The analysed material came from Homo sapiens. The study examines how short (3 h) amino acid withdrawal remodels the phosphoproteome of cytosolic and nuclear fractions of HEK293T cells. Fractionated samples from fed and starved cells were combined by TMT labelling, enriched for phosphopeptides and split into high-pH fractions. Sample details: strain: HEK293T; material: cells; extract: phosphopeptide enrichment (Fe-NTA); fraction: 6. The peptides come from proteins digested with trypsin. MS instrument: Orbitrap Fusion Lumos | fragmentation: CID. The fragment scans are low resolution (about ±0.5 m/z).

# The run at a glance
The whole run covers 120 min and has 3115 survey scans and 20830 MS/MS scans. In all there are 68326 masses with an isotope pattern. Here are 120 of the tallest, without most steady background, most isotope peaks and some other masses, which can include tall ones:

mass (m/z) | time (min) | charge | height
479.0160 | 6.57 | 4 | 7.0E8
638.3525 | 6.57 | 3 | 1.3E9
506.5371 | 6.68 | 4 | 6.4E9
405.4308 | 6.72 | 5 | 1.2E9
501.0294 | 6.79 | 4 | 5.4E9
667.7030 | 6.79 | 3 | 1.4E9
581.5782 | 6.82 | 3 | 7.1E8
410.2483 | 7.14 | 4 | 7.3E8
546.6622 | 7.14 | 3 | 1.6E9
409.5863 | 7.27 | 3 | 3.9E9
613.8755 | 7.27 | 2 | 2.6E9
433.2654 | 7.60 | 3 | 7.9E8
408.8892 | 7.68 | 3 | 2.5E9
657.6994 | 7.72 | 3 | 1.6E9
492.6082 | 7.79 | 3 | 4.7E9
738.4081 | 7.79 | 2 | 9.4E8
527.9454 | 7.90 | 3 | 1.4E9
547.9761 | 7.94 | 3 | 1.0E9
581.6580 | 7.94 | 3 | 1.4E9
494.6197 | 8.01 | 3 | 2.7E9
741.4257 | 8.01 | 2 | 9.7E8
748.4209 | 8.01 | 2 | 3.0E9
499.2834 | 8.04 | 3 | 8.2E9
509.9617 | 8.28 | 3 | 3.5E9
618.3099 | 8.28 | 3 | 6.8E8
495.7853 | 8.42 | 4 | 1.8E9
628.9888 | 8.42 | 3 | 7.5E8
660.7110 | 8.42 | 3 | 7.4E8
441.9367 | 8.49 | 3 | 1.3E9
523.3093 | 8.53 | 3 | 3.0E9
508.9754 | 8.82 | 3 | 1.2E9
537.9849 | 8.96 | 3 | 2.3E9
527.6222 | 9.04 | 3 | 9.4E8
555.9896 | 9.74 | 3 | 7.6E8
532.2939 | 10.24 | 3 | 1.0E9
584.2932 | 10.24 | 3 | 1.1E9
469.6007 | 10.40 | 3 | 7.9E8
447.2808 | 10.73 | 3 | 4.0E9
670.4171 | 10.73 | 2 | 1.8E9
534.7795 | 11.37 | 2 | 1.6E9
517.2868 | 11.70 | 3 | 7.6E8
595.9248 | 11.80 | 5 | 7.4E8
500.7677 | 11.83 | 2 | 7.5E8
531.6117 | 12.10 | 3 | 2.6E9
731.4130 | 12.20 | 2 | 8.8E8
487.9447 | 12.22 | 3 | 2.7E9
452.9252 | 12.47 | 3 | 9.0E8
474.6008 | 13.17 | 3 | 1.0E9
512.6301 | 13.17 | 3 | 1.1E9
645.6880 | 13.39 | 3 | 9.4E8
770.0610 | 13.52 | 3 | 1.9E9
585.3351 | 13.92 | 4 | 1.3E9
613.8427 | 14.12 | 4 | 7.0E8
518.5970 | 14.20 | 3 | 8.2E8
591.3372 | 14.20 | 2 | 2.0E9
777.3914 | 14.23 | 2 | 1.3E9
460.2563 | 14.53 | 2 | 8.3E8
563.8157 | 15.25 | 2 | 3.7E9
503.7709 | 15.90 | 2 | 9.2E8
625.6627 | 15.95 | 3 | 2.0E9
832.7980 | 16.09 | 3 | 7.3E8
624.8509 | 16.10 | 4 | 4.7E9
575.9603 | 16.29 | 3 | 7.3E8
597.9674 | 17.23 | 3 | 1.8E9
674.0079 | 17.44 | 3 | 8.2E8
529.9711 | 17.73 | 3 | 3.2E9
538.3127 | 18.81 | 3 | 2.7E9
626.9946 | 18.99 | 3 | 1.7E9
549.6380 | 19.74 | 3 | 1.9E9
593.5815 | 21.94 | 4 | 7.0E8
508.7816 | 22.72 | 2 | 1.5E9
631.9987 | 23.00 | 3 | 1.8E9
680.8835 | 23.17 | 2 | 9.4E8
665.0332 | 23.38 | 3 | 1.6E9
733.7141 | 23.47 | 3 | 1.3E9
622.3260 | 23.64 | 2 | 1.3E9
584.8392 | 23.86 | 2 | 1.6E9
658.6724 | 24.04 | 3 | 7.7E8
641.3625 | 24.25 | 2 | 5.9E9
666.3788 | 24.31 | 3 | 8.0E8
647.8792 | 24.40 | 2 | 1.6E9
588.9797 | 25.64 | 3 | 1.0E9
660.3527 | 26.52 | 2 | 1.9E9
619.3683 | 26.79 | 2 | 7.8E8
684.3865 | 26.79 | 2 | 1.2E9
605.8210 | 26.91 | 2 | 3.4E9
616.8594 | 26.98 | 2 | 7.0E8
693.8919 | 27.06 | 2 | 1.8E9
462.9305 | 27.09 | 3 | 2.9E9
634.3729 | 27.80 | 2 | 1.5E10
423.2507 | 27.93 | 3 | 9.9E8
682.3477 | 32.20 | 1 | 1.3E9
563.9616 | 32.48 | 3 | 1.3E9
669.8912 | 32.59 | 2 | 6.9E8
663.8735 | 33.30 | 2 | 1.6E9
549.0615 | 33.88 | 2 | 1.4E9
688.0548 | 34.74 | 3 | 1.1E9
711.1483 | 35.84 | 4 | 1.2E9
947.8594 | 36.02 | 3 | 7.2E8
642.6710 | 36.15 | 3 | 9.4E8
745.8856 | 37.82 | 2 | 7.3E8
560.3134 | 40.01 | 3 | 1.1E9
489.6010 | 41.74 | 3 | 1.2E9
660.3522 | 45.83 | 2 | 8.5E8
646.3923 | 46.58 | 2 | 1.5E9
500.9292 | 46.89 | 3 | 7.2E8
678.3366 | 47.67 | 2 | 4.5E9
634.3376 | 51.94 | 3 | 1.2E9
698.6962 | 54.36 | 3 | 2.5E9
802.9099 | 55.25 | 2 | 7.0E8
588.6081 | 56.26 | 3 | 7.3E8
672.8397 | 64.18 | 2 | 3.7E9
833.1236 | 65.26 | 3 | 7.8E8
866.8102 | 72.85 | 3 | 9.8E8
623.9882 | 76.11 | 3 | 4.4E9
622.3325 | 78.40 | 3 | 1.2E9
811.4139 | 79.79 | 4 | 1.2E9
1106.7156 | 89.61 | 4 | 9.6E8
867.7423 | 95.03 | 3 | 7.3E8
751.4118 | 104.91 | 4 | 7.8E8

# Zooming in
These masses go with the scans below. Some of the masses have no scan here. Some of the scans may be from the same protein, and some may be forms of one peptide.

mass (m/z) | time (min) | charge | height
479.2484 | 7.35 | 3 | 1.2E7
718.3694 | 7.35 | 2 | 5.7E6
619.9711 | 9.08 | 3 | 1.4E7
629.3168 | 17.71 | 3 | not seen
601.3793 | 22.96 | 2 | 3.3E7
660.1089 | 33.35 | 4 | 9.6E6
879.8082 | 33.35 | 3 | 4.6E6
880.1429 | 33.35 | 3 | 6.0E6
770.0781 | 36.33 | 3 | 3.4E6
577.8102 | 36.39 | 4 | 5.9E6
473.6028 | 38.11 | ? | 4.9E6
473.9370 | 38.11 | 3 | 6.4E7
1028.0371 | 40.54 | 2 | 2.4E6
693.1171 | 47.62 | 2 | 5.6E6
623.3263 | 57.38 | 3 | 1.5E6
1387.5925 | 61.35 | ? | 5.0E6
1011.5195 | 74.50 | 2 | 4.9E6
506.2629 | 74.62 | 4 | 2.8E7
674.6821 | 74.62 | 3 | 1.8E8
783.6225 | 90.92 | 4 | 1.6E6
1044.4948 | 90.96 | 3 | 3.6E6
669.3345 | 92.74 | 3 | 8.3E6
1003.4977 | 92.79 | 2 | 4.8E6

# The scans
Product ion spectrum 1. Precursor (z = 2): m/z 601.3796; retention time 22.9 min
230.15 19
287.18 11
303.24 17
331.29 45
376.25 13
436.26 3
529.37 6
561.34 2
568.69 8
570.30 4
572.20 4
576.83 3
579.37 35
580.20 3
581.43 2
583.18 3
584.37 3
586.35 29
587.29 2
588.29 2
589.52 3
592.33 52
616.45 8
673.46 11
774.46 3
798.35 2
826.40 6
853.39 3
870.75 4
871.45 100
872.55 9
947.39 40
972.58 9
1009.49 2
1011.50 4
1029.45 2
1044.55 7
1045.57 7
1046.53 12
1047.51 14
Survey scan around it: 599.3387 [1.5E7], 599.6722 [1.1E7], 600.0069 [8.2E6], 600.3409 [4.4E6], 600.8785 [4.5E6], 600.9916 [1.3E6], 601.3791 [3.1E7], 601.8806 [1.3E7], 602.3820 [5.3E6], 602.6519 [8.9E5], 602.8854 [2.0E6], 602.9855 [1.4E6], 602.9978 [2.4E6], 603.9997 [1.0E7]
Proposed peptide: [TMT6plex]-TPTSPIK[TMT6plex] (leaning, 70%); [TMT6plex]-TPTSPLK[TMT6plex] (doubtful, 5%)
These differ only by I and L, which have the same mass.
Protein: SWI/SNF-related matrix-associated actin-dependent regulator of chromatin subfamily A member 5 (SMARCA5, O60264) (or a close relative), if the peptide is right
Fragment annotation under the best match:
303.24,a1
331.29,b1
376.25,y1
436.26,y6^2
529.37,b3
586.35,y3
587.29,y3 M+1
592.33,prec-18^2
616.45,b4
673.46,y4
774.46,y5
826.40,b6
853.39,y6-18
871.45,y6
872.55,y6 M+1

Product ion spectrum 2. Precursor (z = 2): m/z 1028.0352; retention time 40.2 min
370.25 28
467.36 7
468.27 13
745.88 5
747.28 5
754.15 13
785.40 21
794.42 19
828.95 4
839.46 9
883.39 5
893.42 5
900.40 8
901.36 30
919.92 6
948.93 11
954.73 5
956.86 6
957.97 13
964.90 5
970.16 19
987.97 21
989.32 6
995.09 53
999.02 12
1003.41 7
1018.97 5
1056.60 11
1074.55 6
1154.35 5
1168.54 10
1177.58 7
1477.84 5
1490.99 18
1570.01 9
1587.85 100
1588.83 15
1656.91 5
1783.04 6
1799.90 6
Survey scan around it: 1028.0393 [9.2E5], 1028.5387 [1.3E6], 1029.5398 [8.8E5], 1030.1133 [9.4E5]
Proposed peptide: [TMT6plex]-AS[Phospho]PPPQGPLPGPPGALHR (fairly confident, 90%)
Protein: OTU domain-containing protein 5 (OTUD5, Q96G74)
Fragment annotation:
370.25,b2-98
467.36,b3-98
468.27,b2
745.88,y15^2
747.28,y7
794.42,y16^2
828.95,y17-98^2
883.39,y9-18
901.36,y9
1018.97,prec-18^2
1056.60,b9-98
1154.35,b9
1168.54,y12
1490.99,y15
1587.85,y16
1588.83,y16 M+1
1656.91,y17-98
1783.04,b17-98

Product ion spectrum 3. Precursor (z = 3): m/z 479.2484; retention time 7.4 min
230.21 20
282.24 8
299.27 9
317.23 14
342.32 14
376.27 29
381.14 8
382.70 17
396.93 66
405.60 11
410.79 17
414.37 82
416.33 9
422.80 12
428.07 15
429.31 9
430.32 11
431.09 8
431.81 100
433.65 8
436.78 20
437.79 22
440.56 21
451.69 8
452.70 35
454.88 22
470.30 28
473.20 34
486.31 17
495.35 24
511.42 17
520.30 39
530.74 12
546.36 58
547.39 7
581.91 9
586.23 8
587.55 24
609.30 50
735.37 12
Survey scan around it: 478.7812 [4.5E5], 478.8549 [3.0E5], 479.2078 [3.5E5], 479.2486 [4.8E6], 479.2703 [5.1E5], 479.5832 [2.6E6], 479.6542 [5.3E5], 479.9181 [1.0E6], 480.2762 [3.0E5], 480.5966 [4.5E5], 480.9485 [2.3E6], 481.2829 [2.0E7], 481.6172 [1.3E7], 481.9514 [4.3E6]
Proposed peptide: [TMT6plex]-S[Phospho]PDSGHVAK[TMT6plex] (confident, 99%)
Protein: Axin-1 (AXIN1, O15169)
Fragment annotation:
342.32,y4^2
376.27,y1
396.93,b6-98^2 or b1
414.37,y6^2
430.32,y2-17
436.78,b6-18^2
473.20,prec-18^3
486.31,b7-18^2
495.35,b7^2
520.30,y8^2
530.74,b8^2
546.36,y3
547.39,y3 M+1
609.30,b3

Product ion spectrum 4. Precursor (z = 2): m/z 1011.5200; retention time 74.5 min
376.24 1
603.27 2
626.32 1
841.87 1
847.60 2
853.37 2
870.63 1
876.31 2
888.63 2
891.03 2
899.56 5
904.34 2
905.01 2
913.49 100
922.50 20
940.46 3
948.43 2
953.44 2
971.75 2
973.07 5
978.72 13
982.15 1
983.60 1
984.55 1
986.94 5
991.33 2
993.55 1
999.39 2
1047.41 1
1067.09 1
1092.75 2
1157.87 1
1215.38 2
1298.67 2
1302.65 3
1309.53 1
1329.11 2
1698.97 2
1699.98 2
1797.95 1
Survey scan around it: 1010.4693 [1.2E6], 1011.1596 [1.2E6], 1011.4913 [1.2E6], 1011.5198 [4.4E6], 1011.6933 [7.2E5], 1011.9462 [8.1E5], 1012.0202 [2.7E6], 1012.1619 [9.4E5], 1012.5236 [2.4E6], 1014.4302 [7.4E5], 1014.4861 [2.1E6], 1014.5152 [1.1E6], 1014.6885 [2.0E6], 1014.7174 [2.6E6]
Proposed peptide: [TMT6plex]-S[Phospho]RS[Phospho]PLGFYVHLK[TMT6plex] (confident, 99%)
Protein: RNA-binding protein 12B (RBM12B, Q8IXT5)
Fragment annotation:
376.24,y1
913.49,b5-17
1298.67,b9-98
1302.65,y9

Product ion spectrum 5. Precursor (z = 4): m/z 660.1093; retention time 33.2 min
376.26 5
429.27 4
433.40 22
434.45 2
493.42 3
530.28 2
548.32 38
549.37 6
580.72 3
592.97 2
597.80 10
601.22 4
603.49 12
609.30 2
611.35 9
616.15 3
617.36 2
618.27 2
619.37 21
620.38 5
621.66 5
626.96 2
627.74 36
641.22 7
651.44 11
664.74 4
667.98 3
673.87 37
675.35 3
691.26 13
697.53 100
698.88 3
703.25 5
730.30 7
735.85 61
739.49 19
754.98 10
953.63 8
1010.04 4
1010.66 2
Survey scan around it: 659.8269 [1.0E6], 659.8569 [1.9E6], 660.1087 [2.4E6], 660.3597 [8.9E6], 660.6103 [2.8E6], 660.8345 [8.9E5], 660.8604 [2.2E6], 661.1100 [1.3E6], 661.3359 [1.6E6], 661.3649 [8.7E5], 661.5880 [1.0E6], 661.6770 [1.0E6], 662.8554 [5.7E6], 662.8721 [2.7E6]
Proposed peptide: [TMT6plex]-RK[TMT6plex]PSQT[Phospho]LQPSEDLADGK[TMT6plex] (tentative, 60%); [TMT6plex]-RK[TMT6plex]PS[Phospho]QTLQPSEDLADGK[TMT6plex] (doubtful, 35%)
Same sequence; the site is what is uncertain.
Protein: PR domain zinc finger protein 2 (PRDM2, Q13029)
Fragment annotation under the best match:
376.26,y1
433.40,y2
434.45,y2 M+1
548.32,y3
549.37,y3 M+1
580.72,y9^2
597.80,b11^3
603.49,b12-98^3
619.37,y4
620.38,y4 M+1
673.87,b13^3
675.35,b7^2
697.53,b14^3
735.85,b15^3
739.49,b8^2
754.98,b16^3
953.63,b12^2
1010.04,b13^2

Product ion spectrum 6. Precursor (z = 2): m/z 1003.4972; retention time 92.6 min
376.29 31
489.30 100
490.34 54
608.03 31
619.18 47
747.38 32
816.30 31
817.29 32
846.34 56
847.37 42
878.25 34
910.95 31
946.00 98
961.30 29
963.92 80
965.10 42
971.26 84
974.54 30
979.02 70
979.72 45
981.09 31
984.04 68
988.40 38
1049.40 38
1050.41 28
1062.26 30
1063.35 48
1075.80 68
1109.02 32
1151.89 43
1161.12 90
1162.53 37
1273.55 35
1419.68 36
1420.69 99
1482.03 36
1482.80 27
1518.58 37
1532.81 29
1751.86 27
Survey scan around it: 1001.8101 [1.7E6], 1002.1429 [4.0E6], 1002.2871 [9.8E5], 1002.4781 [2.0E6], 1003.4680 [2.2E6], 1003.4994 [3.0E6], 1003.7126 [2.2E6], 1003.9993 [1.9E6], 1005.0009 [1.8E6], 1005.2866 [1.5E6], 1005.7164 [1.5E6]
Proposed peptide: [TMT6plex]-FLEQS[Phospho]MDIEDLK[TMT6plex] (confident, 99%)
Protein: Chromosome-associated kinesin KIF4A (KIF4A, O95239) (or a close relative)
Fragment annotation:
376.29,y1
489.30,y2
619.18,b3
747.38,b4
816.30,b5-98
846.34,y5
961.30,y6
1062.26,b7-98
1273.55,b8
1419.68,b10-98
1532.81,b11-98

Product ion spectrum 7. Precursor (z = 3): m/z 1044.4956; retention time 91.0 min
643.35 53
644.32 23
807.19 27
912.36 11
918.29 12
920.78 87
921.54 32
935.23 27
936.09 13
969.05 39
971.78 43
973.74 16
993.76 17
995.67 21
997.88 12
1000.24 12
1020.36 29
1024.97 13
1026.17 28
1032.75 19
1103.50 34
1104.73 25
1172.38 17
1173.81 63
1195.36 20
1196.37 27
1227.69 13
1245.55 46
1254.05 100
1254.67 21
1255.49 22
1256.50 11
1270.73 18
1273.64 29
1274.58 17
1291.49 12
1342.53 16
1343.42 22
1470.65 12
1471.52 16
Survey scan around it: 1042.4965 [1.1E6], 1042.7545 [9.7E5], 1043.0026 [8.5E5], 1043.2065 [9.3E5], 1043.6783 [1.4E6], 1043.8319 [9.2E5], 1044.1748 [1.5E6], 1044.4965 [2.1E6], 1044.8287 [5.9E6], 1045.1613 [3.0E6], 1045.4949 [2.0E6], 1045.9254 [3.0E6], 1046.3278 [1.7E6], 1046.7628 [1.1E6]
Proposed peptide: [TMT6plex]-ALTQPS[Phospho]PVSTPSSVQFFLQEDDSADR (fairly confident, 85%)
Protein: Anion exchange protein 2 (SLC4A2, P04920)
Fragment annotation:
643.35,b4
644.32,b4 M+1
807.19,y7
920.78,y16^2
935.23,y8
936.09,y8 M+1
969.05,b16^2
971.78,y17^2
993.76,b17-98^2
1103.50,b8
1195.36,y10
1196.37,y21^2
1227.69,b20^2
1245.55,y22^2
1291.49,b10
1342.53,y11

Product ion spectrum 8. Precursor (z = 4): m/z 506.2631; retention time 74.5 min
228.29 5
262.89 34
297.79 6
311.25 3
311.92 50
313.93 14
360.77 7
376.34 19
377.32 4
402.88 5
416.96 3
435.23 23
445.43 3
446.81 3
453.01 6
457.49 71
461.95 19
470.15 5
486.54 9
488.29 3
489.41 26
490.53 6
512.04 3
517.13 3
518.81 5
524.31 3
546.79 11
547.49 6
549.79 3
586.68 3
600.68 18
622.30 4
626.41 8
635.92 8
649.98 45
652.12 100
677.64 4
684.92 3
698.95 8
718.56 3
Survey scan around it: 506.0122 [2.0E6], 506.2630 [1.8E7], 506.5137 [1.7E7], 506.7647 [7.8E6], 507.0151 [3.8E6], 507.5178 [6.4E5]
Proposed peptide: [TMT6plex]-S[Phospho]RS[Phospho]PLGFYVHLK[TMT6plex] (confident, 99%)
Protein: RNA-binding protein 12B (RBM12B, Q8IXT5)
Fragment annotation:
228.29,b2-98^2
311.92,b3-98^2
313.93,y3^2
376.34,y1
377.32,y1 M+1
416.96,b5-98^2
435.23,y9^3
445.43,b6-98^2
489.41,y2
490.53,y2 M+1
546.79,y7^2
600.68,b8-98^2
622.30,b3-98
626.41,y3
652.12,y9^2
698.95,b9^2
718.56,b10-98^2

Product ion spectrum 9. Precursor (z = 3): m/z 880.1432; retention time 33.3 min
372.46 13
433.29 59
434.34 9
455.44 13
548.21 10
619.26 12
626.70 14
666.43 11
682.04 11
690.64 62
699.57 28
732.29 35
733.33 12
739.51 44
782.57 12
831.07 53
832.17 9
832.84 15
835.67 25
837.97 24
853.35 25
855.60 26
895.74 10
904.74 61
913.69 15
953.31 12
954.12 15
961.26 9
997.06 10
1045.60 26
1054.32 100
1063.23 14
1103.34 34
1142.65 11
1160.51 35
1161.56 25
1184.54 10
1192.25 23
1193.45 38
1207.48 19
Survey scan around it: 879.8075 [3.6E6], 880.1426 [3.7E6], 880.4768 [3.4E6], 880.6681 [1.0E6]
Proposed peptide: [TMT6plex]-RK[TMT6plex]PS[Phospho]QTLQPSEDLADGK[TMT6plex] as its M+1 isotope (leaning, 80%); [TMT6plex]-RK[TMT6plex]PSQT[Phospho]LQPSEDLADGK[TMT6plex] as its M+1 isotope (doubtful, 20%)
Same sequence; the site is what is uncertain.
Protein: PR domain zinc finger protein 2 (PRDM2, Q13029)
Fragment annotation under the best match:
372.46,b2^2
433.29,y2
434.34,y2 M+1
455.44,b4-98^2
548.21,y3
619.26,y4
690.64,b8-98^2
732.29,y5
733.33,y5 M+1
739.51,b8^2
782.57,b10-98^2
831.07,b10^2
895.74,b11^2
904.74,b12-98^2
953.31,b12^2
961.26,b13-98^2
1045.60,b14^2
1054.32,b15-98^2
1103.34,b15^2
1160.51,y9
1161.56,y9 M+1

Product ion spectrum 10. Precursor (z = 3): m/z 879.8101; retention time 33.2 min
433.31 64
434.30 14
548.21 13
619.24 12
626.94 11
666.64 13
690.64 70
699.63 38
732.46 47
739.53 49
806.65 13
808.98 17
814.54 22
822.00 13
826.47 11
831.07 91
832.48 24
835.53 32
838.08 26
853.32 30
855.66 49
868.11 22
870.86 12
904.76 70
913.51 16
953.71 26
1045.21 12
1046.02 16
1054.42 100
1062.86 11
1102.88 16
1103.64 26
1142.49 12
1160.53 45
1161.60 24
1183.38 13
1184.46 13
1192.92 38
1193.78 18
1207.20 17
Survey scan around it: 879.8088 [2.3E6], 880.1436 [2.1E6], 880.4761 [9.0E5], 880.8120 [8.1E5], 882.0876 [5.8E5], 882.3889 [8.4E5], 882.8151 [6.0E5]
Proposed peptide: [TMT6plex]-RK[TMT6plex]PSQT[Phospho]LQPSEDLADGK[TMT6plex] (tentative, 40%); [TMT6plex]-RK[TMT6plex]PSQTLQPS[Phospho]EDLADGK[TMT6plex] (doubtful, 35%); [TMT6plex]-RK[TMT6plex]PS[Phospho]QTLQPSEDLADGK[TMT6plex] (doubtful, 15%)
Same sequence; the site is what is uncertain.
Protein: PR domain zinc finger protein 2 (PRDM2, Q13029)
Fragment annotation under the best match:
433.31,y2
434.30,y2 M+1
548.21,y3
619.24,y4
690.64,b8-98^2
732.46,y5
739.53,b8^2
855.66,y13^2
904.76,b12-98^2
953.71,b12^2
1046.02,b14^2
1054.42,b15-98^2
1102.88,b15^2
1160.53,y9
1161.60,y9 M+1

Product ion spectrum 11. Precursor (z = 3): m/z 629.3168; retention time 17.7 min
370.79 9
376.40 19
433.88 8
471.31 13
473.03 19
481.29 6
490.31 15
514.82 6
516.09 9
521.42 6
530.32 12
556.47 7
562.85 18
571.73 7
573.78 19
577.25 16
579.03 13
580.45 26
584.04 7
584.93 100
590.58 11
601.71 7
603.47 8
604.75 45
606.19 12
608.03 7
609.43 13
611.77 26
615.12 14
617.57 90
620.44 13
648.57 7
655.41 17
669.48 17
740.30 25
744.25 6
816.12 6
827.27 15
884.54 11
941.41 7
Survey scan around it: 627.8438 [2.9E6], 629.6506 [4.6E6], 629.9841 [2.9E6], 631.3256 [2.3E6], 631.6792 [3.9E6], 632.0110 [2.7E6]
Proposed peptide: [TMT6plex]-PAASIASGGSNS[Phospho]SNK[TMT6plex] (leaning, 75%); [TMT6plex]-PAASIASGGS[Phospho]NSSNK[TMT6plex] (doubtful, 20%); [TMT6plex]-PAASIASGGSNSS[Phospho]NK[TMT6plex] (doubtful, 5%)
Same sequence; the site is what is uncertain.
Protein: SWI/SNF-related matrix-associated actin-dependent regulator of chromatin subfamily A member 5 (SMARCA5, O60264)
Fragment annotation under the best match:
376.40,y1
471.31,b9^2
481.29,y8-98^2
490.31,y2
514.82,b10^2
521.42,y8-18^2
530.32,y8^2
556.47,b4
562.85,b11-18^2
571.73,b11^2
573.78,y9^2
577.25,y3
609.43,y10^2
655.41,b12^2
669.48,b5
740.30,b6
744.25,y4
827.27,b7
884.54,b8
941.41,b9

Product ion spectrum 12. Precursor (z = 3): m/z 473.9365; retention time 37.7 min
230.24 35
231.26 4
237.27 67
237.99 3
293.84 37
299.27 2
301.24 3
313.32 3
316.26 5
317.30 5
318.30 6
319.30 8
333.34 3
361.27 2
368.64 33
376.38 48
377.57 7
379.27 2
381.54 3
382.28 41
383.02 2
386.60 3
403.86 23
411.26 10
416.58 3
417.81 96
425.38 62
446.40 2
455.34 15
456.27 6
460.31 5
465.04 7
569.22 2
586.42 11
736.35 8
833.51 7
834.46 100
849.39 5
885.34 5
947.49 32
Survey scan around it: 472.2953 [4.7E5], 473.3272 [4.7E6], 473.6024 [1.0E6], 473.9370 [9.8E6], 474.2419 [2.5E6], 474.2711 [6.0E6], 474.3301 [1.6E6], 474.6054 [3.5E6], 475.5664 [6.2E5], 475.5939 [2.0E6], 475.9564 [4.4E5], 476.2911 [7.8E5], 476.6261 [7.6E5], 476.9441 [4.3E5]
Proposed peptide: [TMT6plex]-TAS[Phospho]PPALPK[TMT6plex] (leaning, 75%); [TMT6plex]-T[Phospho]ASPPALPK[TMT6plex] (doubtful, 25%)
Same sequence; the site is what is uncertain.
Protein: PR domain zinc finger protein 2 (PRDM2, Q13029)
Fragment annotation under the best match:
237.27,y2^2
293.84,y3^2
333.34,b5-98^2
376.38,y1
377.57,y1 M+1
382.28,b5^2
417.81,b6^2
425.38,b7-98^2
455.34,y2-18
569.22,b3
586.42,y3
736.35,b6-98
834.46,b6
849.39,b7-98
947.49,b7

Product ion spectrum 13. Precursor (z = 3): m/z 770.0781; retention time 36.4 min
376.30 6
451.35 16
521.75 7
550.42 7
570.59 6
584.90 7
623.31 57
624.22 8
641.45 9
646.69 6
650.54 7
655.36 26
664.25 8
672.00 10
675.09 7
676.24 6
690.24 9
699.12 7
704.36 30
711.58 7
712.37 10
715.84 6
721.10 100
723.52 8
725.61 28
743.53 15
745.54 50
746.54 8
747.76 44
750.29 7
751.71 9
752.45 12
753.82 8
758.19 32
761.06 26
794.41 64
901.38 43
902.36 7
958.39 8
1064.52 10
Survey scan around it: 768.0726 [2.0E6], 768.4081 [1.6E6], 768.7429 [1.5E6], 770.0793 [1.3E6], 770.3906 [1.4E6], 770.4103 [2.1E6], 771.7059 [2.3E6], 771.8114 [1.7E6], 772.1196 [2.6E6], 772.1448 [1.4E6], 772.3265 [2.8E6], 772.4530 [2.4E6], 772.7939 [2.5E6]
Against scan 2, this peptide measures about 253.16 Da heavier. Shared peaks include that scan's y9, y15^2 and y16^2. Moved by the same mass: scan 2's b2 to 721.10 (b4 here).
Proposed peptide: [TMT6plex]-PRAS[Phospho]PPPQGPLPGPPGALHR (fairly confident, 90%)
Protein: OTU domain-containing protein 5 (OTUD5, Q96G74)
Fragment annotation:
451.35,y9^2
521.75,b8-98^2
550.42,b9-98^2
584.90,y12^2
623.31,b4-98
624.22,b4-98 M+1
655.36,b11-98^2 or y19-18^3
712.37,b19^3
721.10,b4
745.54,y15^2
794.41,y16^2
901.38,y9
902.36,y9 M+1

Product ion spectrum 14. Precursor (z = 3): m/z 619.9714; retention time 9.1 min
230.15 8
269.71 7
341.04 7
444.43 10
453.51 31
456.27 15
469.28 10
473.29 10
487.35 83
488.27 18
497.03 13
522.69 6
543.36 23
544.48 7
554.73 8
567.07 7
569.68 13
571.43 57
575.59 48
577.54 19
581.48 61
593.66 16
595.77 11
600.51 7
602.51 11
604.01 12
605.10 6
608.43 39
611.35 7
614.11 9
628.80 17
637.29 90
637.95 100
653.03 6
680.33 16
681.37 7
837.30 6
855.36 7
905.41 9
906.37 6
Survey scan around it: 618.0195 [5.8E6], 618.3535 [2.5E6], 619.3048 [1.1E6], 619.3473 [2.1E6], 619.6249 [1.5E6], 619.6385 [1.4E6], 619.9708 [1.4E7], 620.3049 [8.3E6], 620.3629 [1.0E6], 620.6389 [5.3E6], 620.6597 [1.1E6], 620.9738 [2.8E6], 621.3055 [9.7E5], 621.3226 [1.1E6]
Proposed peptide: [TMT6plex]-TSS[Phospho]PPSSPQHSPALR (doubtful, 35%); [TMT6plex]-TSSPPS[Phospho]SPQHSPALR (doubtful, 30%); [TMT6plex]-TS[Phospho]SPPSSPQHSPALR (doubtful, 15%); [TMT6plex]-T[Phospho]SSPPSSPQHSPALR (doubtful, 5%)
Same sequence; the site is what is uncertain.
Protein: PR domain zinc finger protein 2 (PRDM2, Q13029)
Fragment annotation under the best match:
444.43,y8-18^2
453.51,y8^2
456.27,y4
487.35,b3-98
488.27,b3-98 M+1
497.03,y9^2
543.36,y5
544.48,y5 M+1
567.07,b3-18
614.11,prec-18^3
637.29,y12^2
653.03,b11-98^2
680.33,y6
855.36,b7-98
905.41,y8
906.37,y8 M+1

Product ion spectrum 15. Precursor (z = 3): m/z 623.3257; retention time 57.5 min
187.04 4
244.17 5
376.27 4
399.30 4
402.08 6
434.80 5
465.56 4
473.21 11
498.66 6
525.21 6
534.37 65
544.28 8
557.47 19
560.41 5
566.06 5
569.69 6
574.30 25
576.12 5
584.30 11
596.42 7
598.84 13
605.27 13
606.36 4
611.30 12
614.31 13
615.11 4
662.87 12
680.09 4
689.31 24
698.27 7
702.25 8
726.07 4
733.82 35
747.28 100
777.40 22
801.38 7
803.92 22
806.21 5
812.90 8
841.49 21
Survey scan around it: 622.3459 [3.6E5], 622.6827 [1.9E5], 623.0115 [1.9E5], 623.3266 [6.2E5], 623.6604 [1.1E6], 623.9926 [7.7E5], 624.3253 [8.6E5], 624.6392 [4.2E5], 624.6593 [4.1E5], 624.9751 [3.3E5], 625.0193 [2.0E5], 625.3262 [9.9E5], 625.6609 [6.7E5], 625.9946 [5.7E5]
Proposed peptide: [TMT6plex]-GGPEGVAAQAVASAASAGPA (fairly confident, 90%)
Protein: SWI/SNF-related matrix-associated actin-dependent regulator of chromatin subfamily A member 5 (SMARCA5, O60264)
Fragment annotation:
187.04,y2
244.17,y3
402.08,y5
473.21,y6
525.21,b10-18^2
534.37,b10^2
544.28,y7
584.30,b11^2
662.87,b13^2
689.31,b14-18^2
702.25,y9
733.82,b15^2
777.40,b16^2
801.38,y10
803.92,b17-18^2
812.90,b17^2
841.49,b18^2

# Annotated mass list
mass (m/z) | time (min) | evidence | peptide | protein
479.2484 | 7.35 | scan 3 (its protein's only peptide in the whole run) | [TMT6plex]-S[Phospho]PDSGHVAK[TMT6plex] | AXIN1 (rests on one peptide)
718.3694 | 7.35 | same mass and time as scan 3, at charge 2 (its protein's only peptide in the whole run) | [TMT6plex]-S[Phospho]PDSGHVAK[TMT6plex] | AXIN1 (rests on one peptide)
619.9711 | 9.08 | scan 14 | [TMT6plex]-TSS[Phospho]PPSSPQHSPALR (site uncertain) | PRDM2
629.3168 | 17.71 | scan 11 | [TMT6plex]-PAASIASGGSNS[Phospho]SNK[TMT6plex] (site uncertain) | SMARCA5
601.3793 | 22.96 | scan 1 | [TMT6plex]-TPTSPIK[TMT6plex] (uncertain) | SMARCA5 (or a close relative), if the peptide is right
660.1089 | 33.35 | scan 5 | [TMT6plex]-RK[TMT6plex]PSQT[Phospho]LQPSEDLADGK[TMT6plex] (site uncertain) | PRDM2
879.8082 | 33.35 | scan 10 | [TMT6plex]-RK[TMT6plex]PSQT[Phospho]LQPSEDLADGK[TMT6plex] (site uncertain) | PRDM2
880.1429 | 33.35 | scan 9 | [TMT6plex]-RK[TMT6plex]PS[Phospho]QTLQPSEDLADGK[TMT6plex] as its M+1 isotope (site uncertain) | PRDM2
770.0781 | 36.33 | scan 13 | [TMT6plex]-PRAS[Phospho]PPPQGPLPGPPGALHR | OTUD5
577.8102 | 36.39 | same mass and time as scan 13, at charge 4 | [TMT6plex]-PRAS[Phospho]PPPQGPLPGPPGALHR | OTUD5
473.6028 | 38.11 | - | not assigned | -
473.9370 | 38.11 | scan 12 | [TMT6plex]-TAS[Phospho]PPALPK[TMT6plex] (site uncertain) | PRDM2
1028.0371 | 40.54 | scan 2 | [TMT6plex]-AS[Phospho]PPPQGPLPGPPGALHR | OTUD5
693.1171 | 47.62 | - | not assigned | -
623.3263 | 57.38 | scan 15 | [TMT6plex]-GGPEGVAAQAVASAASAGPA | SMARCA5
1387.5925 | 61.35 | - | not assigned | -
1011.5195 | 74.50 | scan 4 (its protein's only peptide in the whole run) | [TMT6plex]-S[Phospho]RS[Phospho]PLGFYVHLK[TMT6plex] | RBM12B (rests on one peptide)
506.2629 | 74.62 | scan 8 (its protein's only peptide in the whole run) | [TMT6plex]-S[Phospho]RS[Phospho]PLGFYVHLK[TMT6plex] | RBM12B (rests on one peptide)
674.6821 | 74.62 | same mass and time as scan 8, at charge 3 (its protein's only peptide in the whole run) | [TMT6plex]-S[Phospho]RS[Phospho]PLGFYVHLK[TMT6plex] | RBM12B (rests on one peptide)
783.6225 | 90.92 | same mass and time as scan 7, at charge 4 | [TMT6plex]-ALTQPS[Phospho]PVSTPSSVQFFLQEDDSADR | SLC4A2
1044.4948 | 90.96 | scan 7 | [TMT6plex]-ALTQPS[Phospho]PVSTPSSVQFFLQEDDSADR | SLC4A2
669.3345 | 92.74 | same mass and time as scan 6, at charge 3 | [TMT6plex]-FLEQS[Phospho]MDIEDLK[TMT6plex] | KIF4A (or a close relative)
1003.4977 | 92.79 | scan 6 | [TMT6plex]-FLEQS[Phospho]MDIEDLK[TMT6plex] | KIF4A (or a close relative)

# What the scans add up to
- Scans 2 and 13: 2 peptides of OTU domain-containing protein 5 (OTUD5, Q96G74). These scans cover residues 61-80 of its 571 residues.
- Scans 5, 9, 10, 12 and 14: 3 peptides of PR domain zinc finger protein 2 (PRDM2, Q13029). These scans cover residues 418-434, 641-649 and 737-751 of its 1718 residues.
- Scans 11 and 15: 2 peptides of SWI/SNF-related matrix-associated actin-dependent regulator of chromatin subfamily A member 5 (SMARCA5, O60264). These scans cover residues 20-54 of its 1052 residues. Scan 1 may belong here too.